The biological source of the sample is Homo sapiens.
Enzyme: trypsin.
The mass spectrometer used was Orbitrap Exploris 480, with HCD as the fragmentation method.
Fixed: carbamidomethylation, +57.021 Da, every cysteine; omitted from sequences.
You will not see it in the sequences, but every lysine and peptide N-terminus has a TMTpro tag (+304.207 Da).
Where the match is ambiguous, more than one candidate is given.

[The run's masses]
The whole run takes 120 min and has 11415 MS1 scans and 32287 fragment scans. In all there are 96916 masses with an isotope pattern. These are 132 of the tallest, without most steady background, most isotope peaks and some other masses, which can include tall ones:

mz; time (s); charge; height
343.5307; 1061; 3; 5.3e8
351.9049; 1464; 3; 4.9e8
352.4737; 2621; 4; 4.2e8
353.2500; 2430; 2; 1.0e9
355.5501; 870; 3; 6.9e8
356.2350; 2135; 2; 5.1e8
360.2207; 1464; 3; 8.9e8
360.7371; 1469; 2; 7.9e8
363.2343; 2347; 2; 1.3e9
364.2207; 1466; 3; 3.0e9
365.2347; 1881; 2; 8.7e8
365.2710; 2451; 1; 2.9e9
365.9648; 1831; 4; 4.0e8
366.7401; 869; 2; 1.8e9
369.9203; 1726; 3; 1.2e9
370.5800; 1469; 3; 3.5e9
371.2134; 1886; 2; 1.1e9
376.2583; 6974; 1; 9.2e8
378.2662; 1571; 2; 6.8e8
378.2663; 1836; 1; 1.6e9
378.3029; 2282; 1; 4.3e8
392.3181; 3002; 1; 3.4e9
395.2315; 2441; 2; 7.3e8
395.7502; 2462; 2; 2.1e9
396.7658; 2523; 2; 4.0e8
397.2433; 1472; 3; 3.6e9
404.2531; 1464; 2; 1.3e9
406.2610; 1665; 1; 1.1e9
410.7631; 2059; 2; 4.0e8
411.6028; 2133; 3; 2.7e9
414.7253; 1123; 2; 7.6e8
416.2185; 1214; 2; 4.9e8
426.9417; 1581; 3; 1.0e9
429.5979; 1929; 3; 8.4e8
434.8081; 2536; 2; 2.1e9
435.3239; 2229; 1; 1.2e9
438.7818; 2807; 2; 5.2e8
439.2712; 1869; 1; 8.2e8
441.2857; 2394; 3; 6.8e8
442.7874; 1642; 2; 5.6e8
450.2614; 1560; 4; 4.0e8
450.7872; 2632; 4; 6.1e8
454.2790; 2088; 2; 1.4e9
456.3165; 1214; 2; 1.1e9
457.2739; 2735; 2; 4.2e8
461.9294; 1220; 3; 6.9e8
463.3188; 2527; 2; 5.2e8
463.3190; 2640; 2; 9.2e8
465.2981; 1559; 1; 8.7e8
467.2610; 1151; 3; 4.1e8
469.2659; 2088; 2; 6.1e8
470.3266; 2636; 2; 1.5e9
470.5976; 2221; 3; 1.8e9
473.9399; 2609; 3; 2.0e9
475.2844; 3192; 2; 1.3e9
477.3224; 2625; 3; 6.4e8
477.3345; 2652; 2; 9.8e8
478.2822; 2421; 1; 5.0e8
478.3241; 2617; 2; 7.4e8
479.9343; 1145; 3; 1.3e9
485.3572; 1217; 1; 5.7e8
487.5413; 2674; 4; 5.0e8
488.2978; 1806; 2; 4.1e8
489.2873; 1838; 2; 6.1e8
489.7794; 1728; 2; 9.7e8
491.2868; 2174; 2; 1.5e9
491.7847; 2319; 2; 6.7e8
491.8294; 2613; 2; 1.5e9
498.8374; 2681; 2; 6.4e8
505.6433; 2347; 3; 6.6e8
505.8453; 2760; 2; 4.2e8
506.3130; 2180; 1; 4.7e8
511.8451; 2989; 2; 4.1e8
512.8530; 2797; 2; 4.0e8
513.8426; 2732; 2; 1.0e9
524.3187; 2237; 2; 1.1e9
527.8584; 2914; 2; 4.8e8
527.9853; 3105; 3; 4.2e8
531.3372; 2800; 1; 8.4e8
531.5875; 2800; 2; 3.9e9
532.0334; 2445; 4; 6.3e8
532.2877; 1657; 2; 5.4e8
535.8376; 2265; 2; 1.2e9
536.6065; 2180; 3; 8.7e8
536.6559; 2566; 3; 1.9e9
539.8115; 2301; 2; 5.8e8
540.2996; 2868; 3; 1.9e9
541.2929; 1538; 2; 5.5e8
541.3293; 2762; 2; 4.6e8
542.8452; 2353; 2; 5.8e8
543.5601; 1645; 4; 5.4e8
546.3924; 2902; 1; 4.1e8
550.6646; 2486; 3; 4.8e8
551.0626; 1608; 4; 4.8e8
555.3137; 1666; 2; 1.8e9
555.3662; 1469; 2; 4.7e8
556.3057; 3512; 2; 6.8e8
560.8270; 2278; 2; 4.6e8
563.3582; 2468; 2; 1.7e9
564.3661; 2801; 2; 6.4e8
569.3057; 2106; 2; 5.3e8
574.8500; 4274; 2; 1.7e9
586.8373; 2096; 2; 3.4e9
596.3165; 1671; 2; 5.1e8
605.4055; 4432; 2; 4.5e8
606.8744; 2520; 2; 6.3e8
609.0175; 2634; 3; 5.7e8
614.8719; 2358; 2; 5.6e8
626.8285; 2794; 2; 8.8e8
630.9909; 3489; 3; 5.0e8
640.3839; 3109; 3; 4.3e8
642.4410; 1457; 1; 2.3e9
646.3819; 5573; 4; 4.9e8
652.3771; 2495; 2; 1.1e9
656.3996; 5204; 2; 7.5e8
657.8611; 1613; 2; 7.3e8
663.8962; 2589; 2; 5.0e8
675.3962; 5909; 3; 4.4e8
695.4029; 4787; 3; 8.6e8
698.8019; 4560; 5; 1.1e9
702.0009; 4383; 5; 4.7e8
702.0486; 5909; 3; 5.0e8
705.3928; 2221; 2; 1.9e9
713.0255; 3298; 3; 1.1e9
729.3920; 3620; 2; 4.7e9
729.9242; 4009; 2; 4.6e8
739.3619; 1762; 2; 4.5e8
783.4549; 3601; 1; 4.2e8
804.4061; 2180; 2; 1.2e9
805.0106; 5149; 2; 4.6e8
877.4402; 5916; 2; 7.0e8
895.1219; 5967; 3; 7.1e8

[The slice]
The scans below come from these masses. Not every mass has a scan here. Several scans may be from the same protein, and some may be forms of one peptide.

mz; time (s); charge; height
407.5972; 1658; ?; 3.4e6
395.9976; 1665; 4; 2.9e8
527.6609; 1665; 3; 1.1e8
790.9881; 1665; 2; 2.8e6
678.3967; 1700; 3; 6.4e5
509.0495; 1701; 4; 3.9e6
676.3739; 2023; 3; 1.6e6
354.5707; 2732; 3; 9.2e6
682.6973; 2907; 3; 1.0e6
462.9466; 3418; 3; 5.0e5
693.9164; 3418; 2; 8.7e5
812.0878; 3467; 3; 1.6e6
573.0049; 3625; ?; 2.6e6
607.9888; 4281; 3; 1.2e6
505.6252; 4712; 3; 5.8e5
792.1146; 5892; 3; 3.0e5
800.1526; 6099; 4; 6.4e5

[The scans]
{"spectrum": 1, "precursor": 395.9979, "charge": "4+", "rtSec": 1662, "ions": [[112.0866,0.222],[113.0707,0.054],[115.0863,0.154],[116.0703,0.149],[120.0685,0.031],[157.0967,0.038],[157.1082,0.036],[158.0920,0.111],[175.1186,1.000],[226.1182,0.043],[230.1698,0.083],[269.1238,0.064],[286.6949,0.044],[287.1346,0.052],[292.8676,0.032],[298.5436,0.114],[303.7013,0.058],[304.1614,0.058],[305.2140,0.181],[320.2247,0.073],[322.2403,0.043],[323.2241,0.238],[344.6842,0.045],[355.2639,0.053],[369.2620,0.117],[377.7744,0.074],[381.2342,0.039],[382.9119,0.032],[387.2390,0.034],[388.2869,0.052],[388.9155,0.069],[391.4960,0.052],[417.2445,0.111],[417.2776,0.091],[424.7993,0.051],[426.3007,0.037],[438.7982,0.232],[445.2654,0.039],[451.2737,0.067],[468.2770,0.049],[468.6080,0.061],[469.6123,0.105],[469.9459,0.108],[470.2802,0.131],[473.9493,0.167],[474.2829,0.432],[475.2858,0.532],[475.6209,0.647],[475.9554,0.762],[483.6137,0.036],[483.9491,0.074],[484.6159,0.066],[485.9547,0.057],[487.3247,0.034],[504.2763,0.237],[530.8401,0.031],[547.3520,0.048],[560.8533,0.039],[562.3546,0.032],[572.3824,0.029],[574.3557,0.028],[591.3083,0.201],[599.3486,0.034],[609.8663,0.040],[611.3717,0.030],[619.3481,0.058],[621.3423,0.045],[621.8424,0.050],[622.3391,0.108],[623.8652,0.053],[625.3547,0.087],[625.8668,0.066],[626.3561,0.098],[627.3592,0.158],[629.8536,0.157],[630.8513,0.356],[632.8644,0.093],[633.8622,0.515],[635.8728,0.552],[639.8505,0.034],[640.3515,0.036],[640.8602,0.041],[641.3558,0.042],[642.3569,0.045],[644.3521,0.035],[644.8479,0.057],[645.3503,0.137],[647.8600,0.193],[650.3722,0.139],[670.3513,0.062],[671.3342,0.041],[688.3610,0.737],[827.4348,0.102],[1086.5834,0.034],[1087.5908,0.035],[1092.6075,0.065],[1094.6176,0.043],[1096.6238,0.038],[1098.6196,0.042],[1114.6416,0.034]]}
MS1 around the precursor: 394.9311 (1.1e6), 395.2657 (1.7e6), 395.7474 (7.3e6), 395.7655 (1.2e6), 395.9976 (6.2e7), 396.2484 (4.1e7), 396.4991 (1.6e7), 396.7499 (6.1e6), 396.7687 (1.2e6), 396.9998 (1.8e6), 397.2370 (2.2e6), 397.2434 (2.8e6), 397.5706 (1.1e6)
Sequence: KRPSSLER [almost certain]
Source protein: Filaggrin (FLG, P20930), a common contaminant
Annotated peaks:
y1 175.1186
y6 688.3610
y4 504.2763
b2-NH3(2+) 438.7982
R-NH3 immonium 112.0866
y5 591.3083
cleaved tag 305.2140
b1(2+) 369.2620
b2(3+) 298.5436
y1-NH3 158.0920
y3 417.2445
y7-NH3 827.4348
b5(3+) 388.9155
y6-H2O 670.3513
y2 304.1614
y2-NH3 287.1346
precursor-H2O(4+) 391.4960
y6(2+) 344.6842
y6-NH3 671.3342
y1-H2O 157.1082
b3-NH3(2+) 487.3247
b4-NH3(2+) 530.8401
b5-NH3(2+) 574.3557

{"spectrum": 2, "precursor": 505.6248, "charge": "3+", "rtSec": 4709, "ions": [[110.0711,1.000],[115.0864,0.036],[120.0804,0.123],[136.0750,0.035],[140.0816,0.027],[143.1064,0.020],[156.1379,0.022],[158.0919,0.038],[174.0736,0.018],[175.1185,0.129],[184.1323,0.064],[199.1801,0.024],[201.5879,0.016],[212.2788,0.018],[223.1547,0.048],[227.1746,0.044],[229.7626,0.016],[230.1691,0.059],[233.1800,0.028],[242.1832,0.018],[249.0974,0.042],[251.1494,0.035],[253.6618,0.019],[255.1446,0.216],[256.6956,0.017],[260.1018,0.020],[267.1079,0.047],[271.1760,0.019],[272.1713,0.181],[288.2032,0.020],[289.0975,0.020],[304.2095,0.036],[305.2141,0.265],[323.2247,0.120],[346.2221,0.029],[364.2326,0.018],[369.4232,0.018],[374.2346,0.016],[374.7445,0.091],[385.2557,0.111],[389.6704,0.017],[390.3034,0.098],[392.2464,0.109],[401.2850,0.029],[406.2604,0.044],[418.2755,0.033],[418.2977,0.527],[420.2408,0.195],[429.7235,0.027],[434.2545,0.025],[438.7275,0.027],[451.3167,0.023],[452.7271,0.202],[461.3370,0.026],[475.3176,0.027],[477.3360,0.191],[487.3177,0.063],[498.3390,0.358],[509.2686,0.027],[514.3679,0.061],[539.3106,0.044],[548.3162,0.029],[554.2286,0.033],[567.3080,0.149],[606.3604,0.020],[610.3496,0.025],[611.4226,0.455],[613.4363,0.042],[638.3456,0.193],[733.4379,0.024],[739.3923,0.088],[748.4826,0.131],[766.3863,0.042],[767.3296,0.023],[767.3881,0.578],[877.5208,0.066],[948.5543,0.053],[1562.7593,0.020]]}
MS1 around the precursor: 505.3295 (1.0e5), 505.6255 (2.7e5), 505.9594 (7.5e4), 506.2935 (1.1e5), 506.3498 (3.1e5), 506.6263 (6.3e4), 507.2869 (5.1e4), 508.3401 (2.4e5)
Sequence: DFAEHLLIPR [almost certain]
Source protein: Vitamin K-dependent protein Z (PROZ, P22891)
Annotated peaks:
H immonium 110.0711
b4 767.3881
y5 611.4226
y4 498.3390
cleaved tag 305.2141
y2-NH3 255.1446
b5(2+) 452.7271
b1 420.2408
b3 638.3456
y2 272.1713
b2 567.3080
y6 748.4826
y1 175.1185
F immonium 120.0804
y3 385.2557
a1 392.2464
y6(2+) 374.7445
a4 739.3923
y7 877.5208
y8 948.5543
HL-CO internal 223.1547
EH internal 267.1079
a2 539.3106
LL internal 227.1746
EH-H2O internal 249.0974
y1-NH3 158.0919
HL internal 251.1494
y9(2+) 548.3162
b6(2+) 509.2686
a3 610.3496
LL-CO internal 199.1801
HLL internal 364.2326

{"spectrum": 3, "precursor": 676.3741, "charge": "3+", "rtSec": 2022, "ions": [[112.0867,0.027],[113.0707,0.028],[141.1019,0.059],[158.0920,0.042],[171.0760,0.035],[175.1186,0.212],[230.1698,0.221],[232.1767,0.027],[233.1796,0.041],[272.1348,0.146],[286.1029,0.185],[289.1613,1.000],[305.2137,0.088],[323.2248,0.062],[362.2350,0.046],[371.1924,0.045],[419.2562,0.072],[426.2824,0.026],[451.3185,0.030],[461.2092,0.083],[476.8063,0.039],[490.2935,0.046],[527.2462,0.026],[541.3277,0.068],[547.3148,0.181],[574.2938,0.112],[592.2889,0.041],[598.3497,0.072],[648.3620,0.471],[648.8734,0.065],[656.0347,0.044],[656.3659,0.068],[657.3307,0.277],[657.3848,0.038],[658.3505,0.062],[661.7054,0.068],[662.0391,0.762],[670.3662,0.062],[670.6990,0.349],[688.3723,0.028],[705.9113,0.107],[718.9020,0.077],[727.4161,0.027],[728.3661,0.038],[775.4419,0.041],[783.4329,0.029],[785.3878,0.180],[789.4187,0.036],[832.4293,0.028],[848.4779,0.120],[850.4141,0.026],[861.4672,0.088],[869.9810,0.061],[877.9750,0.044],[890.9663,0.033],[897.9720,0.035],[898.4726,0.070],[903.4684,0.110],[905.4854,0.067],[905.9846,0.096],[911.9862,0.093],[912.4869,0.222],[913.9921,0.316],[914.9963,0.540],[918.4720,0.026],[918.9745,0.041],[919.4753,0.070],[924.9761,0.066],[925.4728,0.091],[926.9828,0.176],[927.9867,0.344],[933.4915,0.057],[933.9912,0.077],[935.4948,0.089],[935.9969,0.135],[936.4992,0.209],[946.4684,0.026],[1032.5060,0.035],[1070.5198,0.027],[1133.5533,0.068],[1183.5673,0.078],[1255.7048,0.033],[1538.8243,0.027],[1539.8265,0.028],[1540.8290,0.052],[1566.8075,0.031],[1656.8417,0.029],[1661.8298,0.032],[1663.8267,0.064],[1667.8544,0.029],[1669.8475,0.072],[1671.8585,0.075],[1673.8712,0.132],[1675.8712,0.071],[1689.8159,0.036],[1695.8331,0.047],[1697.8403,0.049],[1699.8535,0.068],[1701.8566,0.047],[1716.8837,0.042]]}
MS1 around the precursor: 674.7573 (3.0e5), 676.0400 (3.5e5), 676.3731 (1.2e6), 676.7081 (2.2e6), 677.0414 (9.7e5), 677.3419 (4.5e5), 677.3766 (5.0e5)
Sequence: NKTENTR(+0.98)LGDNR [highly likely]
Source protein: Filaggrin (FLG, P20930), a common contaminant
Annotated peaks:
y2 289.1613
precursor-NH3(3+) 670.6990
y1 175.1186
y2-NH3 272.1348
y5 574.2938
cleaved tag 305.2137
b10-NH3(2+) 861.4672
y4 461.2092
b7-NH3(2+) 718.9020
b1 419.2562
b5(2+) 598.3497
b4(2+) 541.3277
b6(2+) 648.8734
precursor-H2O(3+) 670.3662
b10(2+) 869.9810
y1-NH3 158.0920
b8-NH3(2+) 775.4419
b3(2+) 476.8063
y7 832.4293
b7(2+) 727.4161
R-NH3 immonium 112.0867
y8 946.4684
b2(2+) 426.2824

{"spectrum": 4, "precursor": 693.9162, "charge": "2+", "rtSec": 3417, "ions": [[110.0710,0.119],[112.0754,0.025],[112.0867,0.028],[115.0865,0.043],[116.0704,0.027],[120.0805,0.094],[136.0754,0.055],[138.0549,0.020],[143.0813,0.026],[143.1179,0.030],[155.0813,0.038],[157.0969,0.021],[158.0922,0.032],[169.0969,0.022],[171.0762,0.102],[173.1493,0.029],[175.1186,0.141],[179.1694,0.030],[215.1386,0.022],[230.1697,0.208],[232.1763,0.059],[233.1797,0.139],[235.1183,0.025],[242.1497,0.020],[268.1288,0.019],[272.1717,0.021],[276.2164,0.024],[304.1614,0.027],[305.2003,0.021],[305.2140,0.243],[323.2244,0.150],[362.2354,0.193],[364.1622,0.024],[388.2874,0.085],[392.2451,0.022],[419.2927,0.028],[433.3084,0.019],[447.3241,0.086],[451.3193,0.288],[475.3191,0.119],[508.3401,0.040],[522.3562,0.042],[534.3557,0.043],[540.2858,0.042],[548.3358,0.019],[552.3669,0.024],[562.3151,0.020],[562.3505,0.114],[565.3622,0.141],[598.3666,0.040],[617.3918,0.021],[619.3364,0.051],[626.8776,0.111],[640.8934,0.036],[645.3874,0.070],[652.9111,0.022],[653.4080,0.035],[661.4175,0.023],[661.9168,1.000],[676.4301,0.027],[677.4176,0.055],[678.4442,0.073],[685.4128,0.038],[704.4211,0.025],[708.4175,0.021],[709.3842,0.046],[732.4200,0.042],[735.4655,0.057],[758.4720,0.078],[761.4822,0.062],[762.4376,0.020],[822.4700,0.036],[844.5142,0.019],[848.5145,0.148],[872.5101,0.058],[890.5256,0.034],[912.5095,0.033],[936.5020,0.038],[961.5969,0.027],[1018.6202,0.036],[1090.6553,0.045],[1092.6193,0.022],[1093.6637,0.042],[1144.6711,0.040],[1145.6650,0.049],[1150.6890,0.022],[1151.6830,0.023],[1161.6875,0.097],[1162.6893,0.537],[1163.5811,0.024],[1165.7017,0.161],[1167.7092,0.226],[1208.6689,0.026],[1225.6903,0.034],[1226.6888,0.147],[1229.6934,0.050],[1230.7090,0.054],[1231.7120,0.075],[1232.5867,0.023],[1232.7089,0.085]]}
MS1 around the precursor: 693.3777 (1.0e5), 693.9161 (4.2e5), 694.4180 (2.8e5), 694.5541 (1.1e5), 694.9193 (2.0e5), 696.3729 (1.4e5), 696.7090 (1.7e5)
Sequence: GISM(+15.99)LNK [almost certain]
Source protein: Inter-alpha-trypsin inhibitor heavy chain H3 (ITIH3, Q06033)
Annotated peaks:
precursor-CH4SO(2+) 661.9168
y1 451.3193
cleaved tag 305.2140
b1 362.2354
y5-CH4SO 848.5145
y2 565.3622
b2 475.3191
b3 562.3505
a2 447.3241
b5-CH4SO 758.4720
y3 678.4442
b4-CH4SO 645.3874
y4-CH4SO 761.4822
b6-CH4SO 872.5101
b4 709.3842
a3 534.3557
b5 822.4700
y5 912.5095
y6-CH4SO 961.5969
y3-NH3 661.4175
y1-H2O 433.3084
y2-NH3 548.3358

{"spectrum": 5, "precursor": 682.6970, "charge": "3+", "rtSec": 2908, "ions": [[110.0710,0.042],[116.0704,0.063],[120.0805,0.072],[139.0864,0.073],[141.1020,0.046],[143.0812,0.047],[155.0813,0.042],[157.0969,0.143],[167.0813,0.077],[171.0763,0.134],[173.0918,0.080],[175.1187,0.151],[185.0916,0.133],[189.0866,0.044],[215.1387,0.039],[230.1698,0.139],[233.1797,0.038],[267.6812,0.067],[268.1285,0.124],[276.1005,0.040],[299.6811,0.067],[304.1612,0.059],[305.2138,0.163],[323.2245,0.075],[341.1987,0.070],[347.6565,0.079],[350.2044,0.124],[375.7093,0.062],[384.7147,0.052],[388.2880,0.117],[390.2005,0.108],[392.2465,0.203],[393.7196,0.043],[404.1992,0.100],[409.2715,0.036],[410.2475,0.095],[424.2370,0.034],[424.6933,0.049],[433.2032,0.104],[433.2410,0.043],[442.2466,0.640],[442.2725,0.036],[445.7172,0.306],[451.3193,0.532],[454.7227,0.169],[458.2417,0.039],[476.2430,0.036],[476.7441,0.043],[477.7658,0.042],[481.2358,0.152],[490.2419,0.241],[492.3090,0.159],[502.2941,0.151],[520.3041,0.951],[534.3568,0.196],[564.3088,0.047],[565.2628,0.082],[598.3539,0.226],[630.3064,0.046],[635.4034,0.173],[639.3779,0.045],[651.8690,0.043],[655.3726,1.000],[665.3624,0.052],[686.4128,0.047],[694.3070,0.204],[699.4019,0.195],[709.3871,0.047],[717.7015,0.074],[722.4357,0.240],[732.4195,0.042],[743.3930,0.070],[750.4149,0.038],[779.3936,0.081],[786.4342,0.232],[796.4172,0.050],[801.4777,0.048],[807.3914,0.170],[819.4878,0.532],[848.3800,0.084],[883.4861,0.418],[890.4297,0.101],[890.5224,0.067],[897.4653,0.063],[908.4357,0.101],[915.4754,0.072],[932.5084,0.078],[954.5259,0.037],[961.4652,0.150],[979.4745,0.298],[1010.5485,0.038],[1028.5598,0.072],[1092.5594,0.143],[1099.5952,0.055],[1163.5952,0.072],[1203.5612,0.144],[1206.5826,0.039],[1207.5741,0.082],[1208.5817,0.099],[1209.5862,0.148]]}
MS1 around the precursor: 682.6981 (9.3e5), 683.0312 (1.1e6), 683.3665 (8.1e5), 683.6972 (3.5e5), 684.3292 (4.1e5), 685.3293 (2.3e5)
Sequence: none found

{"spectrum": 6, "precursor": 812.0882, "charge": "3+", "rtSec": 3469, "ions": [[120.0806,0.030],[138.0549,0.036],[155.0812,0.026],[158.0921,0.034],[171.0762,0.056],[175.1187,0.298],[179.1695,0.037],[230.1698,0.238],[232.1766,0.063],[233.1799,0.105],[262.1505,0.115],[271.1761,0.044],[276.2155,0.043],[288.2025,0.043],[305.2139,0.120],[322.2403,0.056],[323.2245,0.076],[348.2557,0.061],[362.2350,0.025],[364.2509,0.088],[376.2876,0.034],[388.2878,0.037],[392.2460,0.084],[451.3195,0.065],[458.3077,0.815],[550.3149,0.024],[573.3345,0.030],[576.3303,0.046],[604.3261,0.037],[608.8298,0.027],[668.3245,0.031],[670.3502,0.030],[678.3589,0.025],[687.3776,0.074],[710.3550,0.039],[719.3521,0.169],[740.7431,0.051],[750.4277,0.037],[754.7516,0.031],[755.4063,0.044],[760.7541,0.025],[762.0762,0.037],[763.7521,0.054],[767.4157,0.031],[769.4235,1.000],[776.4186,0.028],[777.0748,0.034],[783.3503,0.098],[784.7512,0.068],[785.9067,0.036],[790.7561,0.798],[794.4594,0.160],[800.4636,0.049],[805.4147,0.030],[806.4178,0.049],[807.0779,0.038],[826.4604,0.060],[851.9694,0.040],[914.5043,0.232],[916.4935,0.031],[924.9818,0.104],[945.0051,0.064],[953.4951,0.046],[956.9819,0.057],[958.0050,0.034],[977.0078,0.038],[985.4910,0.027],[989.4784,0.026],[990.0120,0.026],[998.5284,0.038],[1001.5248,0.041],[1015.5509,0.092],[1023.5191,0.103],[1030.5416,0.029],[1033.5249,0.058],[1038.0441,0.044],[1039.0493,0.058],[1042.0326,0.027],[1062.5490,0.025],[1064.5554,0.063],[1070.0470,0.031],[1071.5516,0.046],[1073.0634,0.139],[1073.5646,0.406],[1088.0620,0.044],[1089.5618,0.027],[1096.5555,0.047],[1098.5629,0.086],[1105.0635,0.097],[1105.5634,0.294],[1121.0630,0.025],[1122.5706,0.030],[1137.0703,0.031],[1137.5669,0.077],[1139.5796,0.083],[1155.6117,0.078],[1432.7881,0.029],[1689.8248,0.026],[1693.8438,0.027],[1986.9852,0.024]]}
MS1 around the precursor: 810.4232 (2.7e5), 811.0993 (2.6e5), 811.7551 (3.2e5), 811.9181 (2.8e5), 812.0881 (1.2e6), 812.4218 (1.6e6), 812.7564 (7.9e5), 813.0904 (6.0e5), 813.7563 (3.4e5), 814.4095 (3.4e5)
Sequence: SM(+15.99)EDKGM(+15.99)TNINDGLLR [almost certain]
Source protein: Inter-alpha-trypsin inhibitor heavy chain H3 (ITIH3, Q06033)
Annotated peaks:
y4 458.3077
precursor-CH4SO(3+) 790.7561
y1 175.1187
y8 914.5043
b4-CH4SO 719.3521
y12-CH4SO(2+) 794.4594
cleaved tag 305.2139
b4 783.3503
y9 1015.5509
a1 364.2509
b1 392.2460
y11-CH4SO 1155.6117
y6 687.3776
y12(2+) 826.4604
precursor-NH3(3+) 806.4178
y7 800.4636
y2-NH3 271.1761
y2 288.2025
b7(2+) 710.3550
y9-NH3 998.5284
b3-CH4SO 604.3261
y1-NH3 158.0921
b3 668.3245
y6-NH3 670.3502
y5 573.3345

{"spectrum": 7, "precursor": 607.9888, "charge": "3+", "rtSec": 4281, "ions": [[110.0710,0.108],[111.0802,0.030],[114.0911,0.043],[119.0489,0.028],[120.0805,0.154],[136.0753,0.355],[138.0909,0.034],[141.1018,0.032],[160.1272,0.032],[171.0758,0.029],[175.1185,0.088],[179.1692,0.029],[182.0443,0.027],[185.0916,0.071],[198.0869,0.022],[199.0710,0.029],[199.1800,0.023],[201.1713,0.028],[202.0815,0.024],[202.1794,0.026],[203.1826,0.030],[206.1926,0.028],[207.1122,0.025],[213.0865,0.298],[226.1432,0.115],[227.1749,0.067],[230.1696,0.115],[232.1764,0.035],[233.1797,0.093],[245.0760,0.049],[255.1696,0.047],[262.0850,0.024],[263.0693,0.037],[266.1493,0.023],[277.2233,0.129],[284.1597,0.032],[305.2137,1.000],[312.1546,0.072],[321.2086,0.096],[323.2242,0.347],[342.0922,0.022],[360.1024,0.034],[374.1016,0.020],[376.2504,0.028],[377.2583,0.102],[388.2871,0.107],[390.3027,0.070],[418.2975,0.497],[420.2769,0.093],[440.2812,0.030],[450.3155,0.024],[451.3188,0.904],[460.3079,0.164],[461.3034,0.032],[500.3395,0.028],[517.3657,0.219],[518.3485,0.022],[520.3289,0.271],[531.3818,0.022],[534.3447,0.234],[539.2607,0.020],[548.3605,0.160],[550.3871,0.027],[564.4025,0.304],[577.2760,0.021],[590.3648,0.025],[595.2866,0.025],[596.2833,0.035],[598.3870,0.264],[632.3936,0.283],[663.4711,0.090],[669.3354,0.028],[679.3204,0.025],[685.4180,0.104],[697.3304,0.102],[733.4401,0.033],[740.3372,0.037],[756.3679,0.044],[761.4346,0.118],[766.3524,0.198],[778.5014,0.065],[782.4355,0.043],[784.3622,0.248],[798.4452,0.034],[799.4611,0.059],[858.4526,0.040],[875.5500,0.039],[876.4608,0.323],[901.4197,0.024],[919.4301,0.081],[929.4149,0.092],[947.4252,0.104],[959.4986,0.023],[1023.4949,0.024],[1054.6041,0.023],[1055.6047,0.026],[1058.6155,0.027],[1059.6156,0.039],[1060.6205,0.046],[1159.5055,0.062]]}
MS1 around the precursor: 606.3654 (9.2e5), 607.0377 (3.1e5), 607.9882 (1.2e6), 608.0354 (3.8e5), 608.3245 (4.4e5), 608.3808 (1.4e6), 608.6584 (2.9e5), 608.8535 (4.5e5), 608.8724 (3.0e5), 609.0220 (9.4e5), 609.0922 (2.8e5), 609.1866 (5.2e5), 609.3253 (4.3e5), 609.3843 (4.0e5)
Sequence: LVDEDM(+15.99)NSFK [almost certain]
Source protein: Inter-alpha-trypsin inhibitor heavy chain H3 (ITIH3, Q06033)
Annotated peaks:
cleaved tag 305.2137
y1 451.3188
b1 418.2975
b5 876.4608
b3 632.3936
y2 598.3870
b2 517.3657
F immonium 120.0805
b4 761.4346
y3 685.4180
a1 390.3027
y4 799.4611
y4-NH3 782.4355
b5-H2O 858.4526
DED internal 360.1024
a4 733.4401
b6 1023.4949
b6-CH4SO 959.4986
DED-H2O internal 342.0922

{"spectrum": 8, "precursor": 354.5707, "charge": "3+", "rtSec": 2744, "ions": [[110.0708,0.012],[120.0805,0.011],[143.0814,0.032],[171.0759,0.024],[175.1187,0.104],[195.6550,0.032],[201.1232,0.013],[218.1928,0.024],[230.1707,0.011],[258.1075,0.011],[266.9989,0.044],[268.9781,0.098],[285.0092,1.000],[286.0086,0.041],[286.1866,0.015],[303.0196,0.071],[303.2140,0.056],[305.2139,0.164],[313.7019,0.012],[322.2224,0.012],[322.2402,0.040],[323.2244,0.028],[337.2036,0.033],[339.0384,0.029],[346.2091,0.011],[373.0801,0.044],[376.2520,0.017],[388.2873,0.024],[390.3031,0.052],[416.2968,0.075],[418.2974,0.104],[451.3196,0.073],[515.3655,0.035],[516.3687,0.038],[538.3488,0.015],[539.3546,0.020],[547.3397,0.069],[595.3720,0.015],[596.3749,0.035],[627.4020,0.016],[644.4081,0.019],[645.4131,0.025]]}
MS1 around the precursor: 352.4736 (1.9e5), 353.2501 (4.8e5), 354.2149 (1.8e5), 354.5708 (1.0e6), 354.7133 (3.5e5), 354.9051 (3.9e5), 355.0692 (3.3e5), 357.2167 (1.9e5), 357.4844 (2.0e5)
Sequence: unknown

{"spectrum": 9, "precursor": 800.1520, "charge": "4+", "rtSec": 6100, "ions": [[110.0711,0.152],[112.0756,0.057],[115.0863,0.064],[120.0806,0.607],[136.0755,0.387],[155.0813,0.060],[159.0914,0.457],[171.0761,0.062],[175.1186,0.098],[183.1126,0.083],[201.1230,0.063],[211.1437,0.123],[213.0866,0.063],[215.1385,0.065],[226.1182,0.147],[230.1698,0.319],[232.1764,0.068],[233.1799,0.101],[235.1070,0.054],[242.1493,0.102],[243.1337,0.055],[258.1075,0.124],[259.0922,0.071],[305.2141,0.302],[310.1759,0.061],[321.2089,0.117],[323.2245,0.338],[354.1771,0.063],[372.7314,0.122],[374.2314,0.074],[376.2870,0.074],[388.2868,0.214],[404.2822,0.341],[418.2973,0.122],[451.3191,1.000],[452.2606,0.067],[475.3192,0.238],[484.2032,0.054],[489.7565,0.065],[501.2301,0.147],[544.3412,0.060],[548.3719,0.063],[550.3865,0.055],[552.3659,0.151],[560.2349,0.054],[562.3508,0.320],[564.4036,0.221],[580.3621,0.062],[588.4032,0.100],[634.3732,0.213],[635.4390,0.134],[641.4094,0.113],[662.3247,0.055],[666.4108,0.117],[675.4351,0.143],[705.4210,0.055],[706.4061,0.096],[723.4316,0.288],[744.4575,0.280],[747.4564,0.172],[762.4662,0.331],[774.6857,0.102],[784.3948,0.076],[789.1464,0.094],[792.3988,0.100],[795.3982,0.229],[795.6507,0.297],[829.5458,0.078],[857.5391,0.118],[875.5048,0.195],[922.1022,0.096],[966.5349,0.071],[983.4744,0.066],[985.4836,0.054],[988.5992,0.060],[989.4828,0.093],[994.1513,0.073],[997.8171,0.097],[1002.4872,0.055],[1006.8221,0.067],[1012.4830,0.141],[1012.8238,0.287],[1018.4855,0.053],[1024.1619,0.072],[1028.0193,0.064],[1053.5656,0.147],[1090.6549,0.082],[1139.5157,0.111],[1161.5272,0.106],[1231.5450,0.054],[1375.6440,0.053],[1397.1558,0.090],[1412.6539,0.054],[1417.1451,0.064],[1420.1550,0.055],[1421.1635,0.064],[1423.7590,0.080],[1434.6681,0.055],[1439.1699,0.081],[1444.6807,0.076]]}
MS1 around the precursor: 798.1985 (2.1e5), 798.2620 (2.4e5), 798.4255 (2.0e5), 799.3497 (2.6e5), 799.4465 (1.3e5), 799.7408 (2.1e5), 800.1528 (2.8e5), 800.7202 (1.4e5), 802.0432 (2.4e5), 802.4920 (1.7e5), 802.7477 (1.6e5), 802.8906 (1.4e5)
Sequence: no reliable match

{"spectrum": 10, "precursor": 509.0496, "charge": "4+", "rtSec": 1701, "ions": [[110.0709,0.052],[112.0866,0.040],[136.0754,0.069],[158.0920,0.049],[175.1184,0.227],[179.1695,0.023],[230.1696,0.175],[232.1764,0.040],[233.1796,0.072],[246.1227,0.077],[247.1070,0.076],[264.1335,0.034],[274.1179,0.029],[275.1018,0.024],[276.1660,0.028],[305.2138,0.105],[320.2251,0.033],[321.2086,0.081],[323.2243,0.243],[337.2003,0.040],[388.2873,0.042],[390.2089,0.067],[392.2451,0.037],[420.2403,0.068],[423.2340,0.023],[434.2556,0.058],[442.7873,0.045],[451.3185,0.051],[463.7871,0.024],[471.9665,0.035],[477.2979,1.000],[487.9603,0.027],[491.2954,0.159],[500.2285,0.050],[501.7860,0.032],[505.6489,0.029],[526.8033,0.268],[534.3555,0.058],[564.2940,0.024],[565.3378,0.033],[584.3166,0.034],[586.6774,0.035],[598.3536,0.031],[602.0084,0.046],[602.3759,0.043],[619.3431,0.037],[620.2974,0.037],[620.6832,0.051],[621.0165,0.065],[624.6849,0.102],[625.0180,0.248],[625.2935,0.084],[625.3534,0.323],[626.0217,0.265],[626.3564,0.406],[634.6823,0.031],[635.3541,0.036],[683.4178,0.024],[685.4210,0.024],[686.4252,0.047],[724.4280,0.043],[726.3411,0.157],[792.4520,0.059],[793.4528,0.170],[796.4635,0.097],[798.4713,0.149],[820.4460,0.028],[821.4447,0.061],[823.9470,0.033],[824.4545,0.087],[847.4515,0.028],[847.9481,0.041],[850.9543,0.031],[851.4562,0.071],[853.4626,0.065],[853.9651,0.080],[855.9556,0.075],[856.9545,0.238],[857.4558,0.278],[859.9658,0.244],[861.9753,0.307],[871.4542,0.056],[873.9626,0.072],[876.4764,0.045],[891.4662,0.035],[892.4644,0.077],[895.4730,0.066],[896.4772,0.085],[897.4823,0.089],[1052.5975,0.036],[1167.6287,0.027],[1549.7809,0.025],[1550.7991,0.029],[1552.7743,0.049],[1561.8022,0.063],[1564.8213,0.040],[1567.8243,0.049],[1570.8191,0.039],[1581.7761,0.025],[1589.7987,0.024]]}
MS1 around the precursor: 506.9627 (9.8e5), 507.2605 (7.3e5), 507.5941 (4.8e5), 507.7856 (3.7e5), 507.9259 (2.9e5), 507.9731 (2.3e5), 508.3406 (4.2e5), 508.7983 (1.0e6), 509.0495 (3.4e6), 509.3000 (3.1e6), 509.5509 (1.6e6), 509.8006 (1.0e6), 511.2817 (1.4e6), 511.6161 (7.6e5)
Sequence: EKN(+0.98)KTENTR [highly likely]
Source protein: Filaggrin (FLG, P20930), a common contaminant
Annotated peaks:
y6(2+) 526.8033
y1 175.1184
b3(2+) 491.2954
cleaved tag 305.2138
y3 390.2089
b1 434.2556
y1-NH3 158.0920
R-NH3 immonium 112.0866
y5 620.2974
y6 1052.5975
b4(3+) 471.9665
b7(3+) 586.6774
y7(2+) 584.3166
b5(3+) 505.6489
y2 276.1660
y7 1167.6287

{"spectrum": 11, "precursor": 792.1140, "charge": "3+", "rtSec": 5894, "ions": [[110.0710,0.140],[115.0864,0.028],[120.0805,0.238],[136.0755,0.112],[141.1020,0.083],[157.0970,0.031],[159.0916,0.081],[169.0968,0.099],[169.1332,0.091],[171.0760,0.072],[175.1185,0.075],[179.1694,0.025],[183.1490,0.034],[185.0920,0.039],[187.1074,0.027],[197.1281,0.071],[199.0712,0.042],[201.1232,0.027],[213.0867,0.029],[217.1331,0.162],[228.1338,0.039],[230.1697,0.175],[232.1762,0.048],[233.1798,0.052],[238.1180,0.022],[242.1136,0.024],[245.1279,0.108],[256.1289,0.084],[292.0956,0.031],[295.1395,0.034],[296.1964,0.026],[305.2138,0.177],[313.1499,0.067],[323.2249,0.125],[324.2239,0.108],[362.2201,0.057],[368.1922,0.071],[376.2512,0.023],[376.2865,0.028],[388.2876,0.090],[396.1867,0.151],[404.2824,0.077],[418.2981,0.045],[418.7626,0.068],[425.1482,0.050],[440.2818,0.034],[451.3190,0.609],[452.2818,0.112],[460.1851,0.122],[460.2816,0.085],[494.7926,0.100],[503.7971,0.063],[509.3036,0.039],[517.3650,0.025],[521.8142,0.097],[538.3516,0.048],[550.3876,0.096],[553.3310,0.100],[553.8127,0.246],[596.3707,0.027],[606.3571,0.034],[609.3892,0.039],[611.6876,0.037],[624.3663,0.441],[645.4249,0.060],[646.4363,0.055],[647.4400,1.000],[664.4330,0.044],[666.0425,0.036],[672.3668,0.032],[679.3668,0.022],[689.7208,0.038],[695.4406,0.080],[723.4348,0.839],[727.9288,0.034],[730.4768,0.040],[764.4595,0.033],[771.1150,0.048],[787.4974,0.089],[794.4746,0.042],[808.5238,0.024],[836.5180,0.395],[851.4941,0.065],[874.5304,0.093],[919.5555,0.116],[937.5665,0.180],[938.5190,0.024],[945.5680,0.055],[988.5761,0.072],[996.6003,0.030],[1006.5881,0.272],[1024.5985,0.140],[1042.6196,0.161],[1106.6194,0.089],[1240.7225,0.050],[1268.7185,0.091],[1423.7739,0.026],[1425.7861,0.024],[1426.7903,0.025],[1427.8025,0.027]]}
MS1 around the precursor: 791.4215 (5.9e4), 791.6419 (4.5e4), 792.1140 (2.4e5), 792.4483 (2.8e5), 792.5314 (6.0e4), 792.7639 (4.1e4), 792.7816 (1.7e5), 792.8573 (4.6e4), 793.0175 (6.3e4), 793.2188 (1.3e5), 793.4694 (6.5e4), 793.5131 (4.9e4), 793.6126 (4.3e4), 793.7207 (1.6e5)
Sequence: FTAVLTSPFPASGM(+15.99)PVK [almost certain]
Source protein: Collagen alpha-2(VIII) chain (COL8A2, P25067)
Annotated peaks:
y3 647.4400
b4 723.4348
y1 451.3190
b3 624.3663
b5 836.5180
b7-H2O 1006.5881
y8(2+) 553.8127
F immonium 120.0805
b6 937.5665
cleaved tag 305.2138
PF-CO internal 217.1331
y8-CH4SO 1042.6196
b7 1024.5985
PASGM(+15.99) internal 460.1851
b6-H2O 919.5555
b1 452.2818
PF internal 245.1279
y3(2+) 324.2239
b2 553.3310
PA internal 169.0968
y8-CH4SO(2+) 521.8142
y2 550.3876
y6-CH4SO 874.5304
PV-CO internal 169.1332
b9 1268.7185
y5-CH4SO 787.4974
y8 1106.6194
PAS internal 256.1289
PA-CO internal 141.1020
a4 695.4406
PV internal 197.1281
PASG internal 313.1499
y5 851.4941
y7-CH4SO 945.5680
a9 1240.7225
y4 794.4746
y4-CH4SO 730.4768
SP internal 185.0920
b3-H2O 606.3571
SGM(+15.99) internal 292.0956
SP-CO internal 157.0970
a7 996.6003
a3 596.3707
a5 808.5238
PAS-H2O internal 238.1180

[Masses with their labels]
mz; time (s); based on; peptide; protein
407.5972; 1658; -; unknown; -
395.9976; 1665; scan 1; KRPSSLER; FLG, a contaminant
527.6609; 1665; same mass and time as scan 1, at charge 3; KRPSSLER; FLG, a contaminant
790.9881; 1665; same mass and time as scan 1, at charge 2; KRPSSLER; FLG, a contaminant
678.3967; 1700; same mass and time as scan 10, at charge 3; EKN(+0.98)KTENTR; FLG, a contaminant
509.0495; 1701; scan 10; EKN(+0.98)KTENTR; FLG, a contaminant
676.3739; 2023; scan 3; NKTENTR(+0.98)LGDNR; FLG, a contaminant
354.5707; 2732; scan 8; unknown; -
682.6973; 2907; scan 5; unknown; -
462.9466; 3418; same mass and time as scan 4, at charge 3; GISM(+15.99)LNK; ITIH3
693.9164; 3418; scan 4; GISM(+15.99)LNK; ITIH3
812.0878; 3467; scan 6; SM(+15.99)EDKGM(+15.99)TNINDGLLR; ITIH3
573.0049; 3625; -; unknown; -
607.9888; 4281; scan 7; LVDEDM(+15.99)NSFK; ITIH3
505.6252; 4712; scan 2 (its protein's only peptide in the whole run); DFAEHLLIPR; PROZ (rests on one peptide)
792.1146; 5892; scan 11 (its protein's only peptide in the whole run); FTAVLTSPFPASGM(+15.99)PVK; COL8A2 (rests on one peptide)
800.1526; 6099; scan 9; unknown; -

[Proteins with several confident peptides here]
- Scans 1, 3 and 10: 3 peptides of Filaggrin (FLG, P20930), a common contaminant. These scans cover residues 123-130 and 184-197 of its 4061 residues.
- Scans 4, 6 and 7: 3 peptides of Inter-alpha-trypsin inhibitor heavy chain H3 (ITIH3, Q06033). These scans cover residues 353-375 and 507-516 of its 890 residues.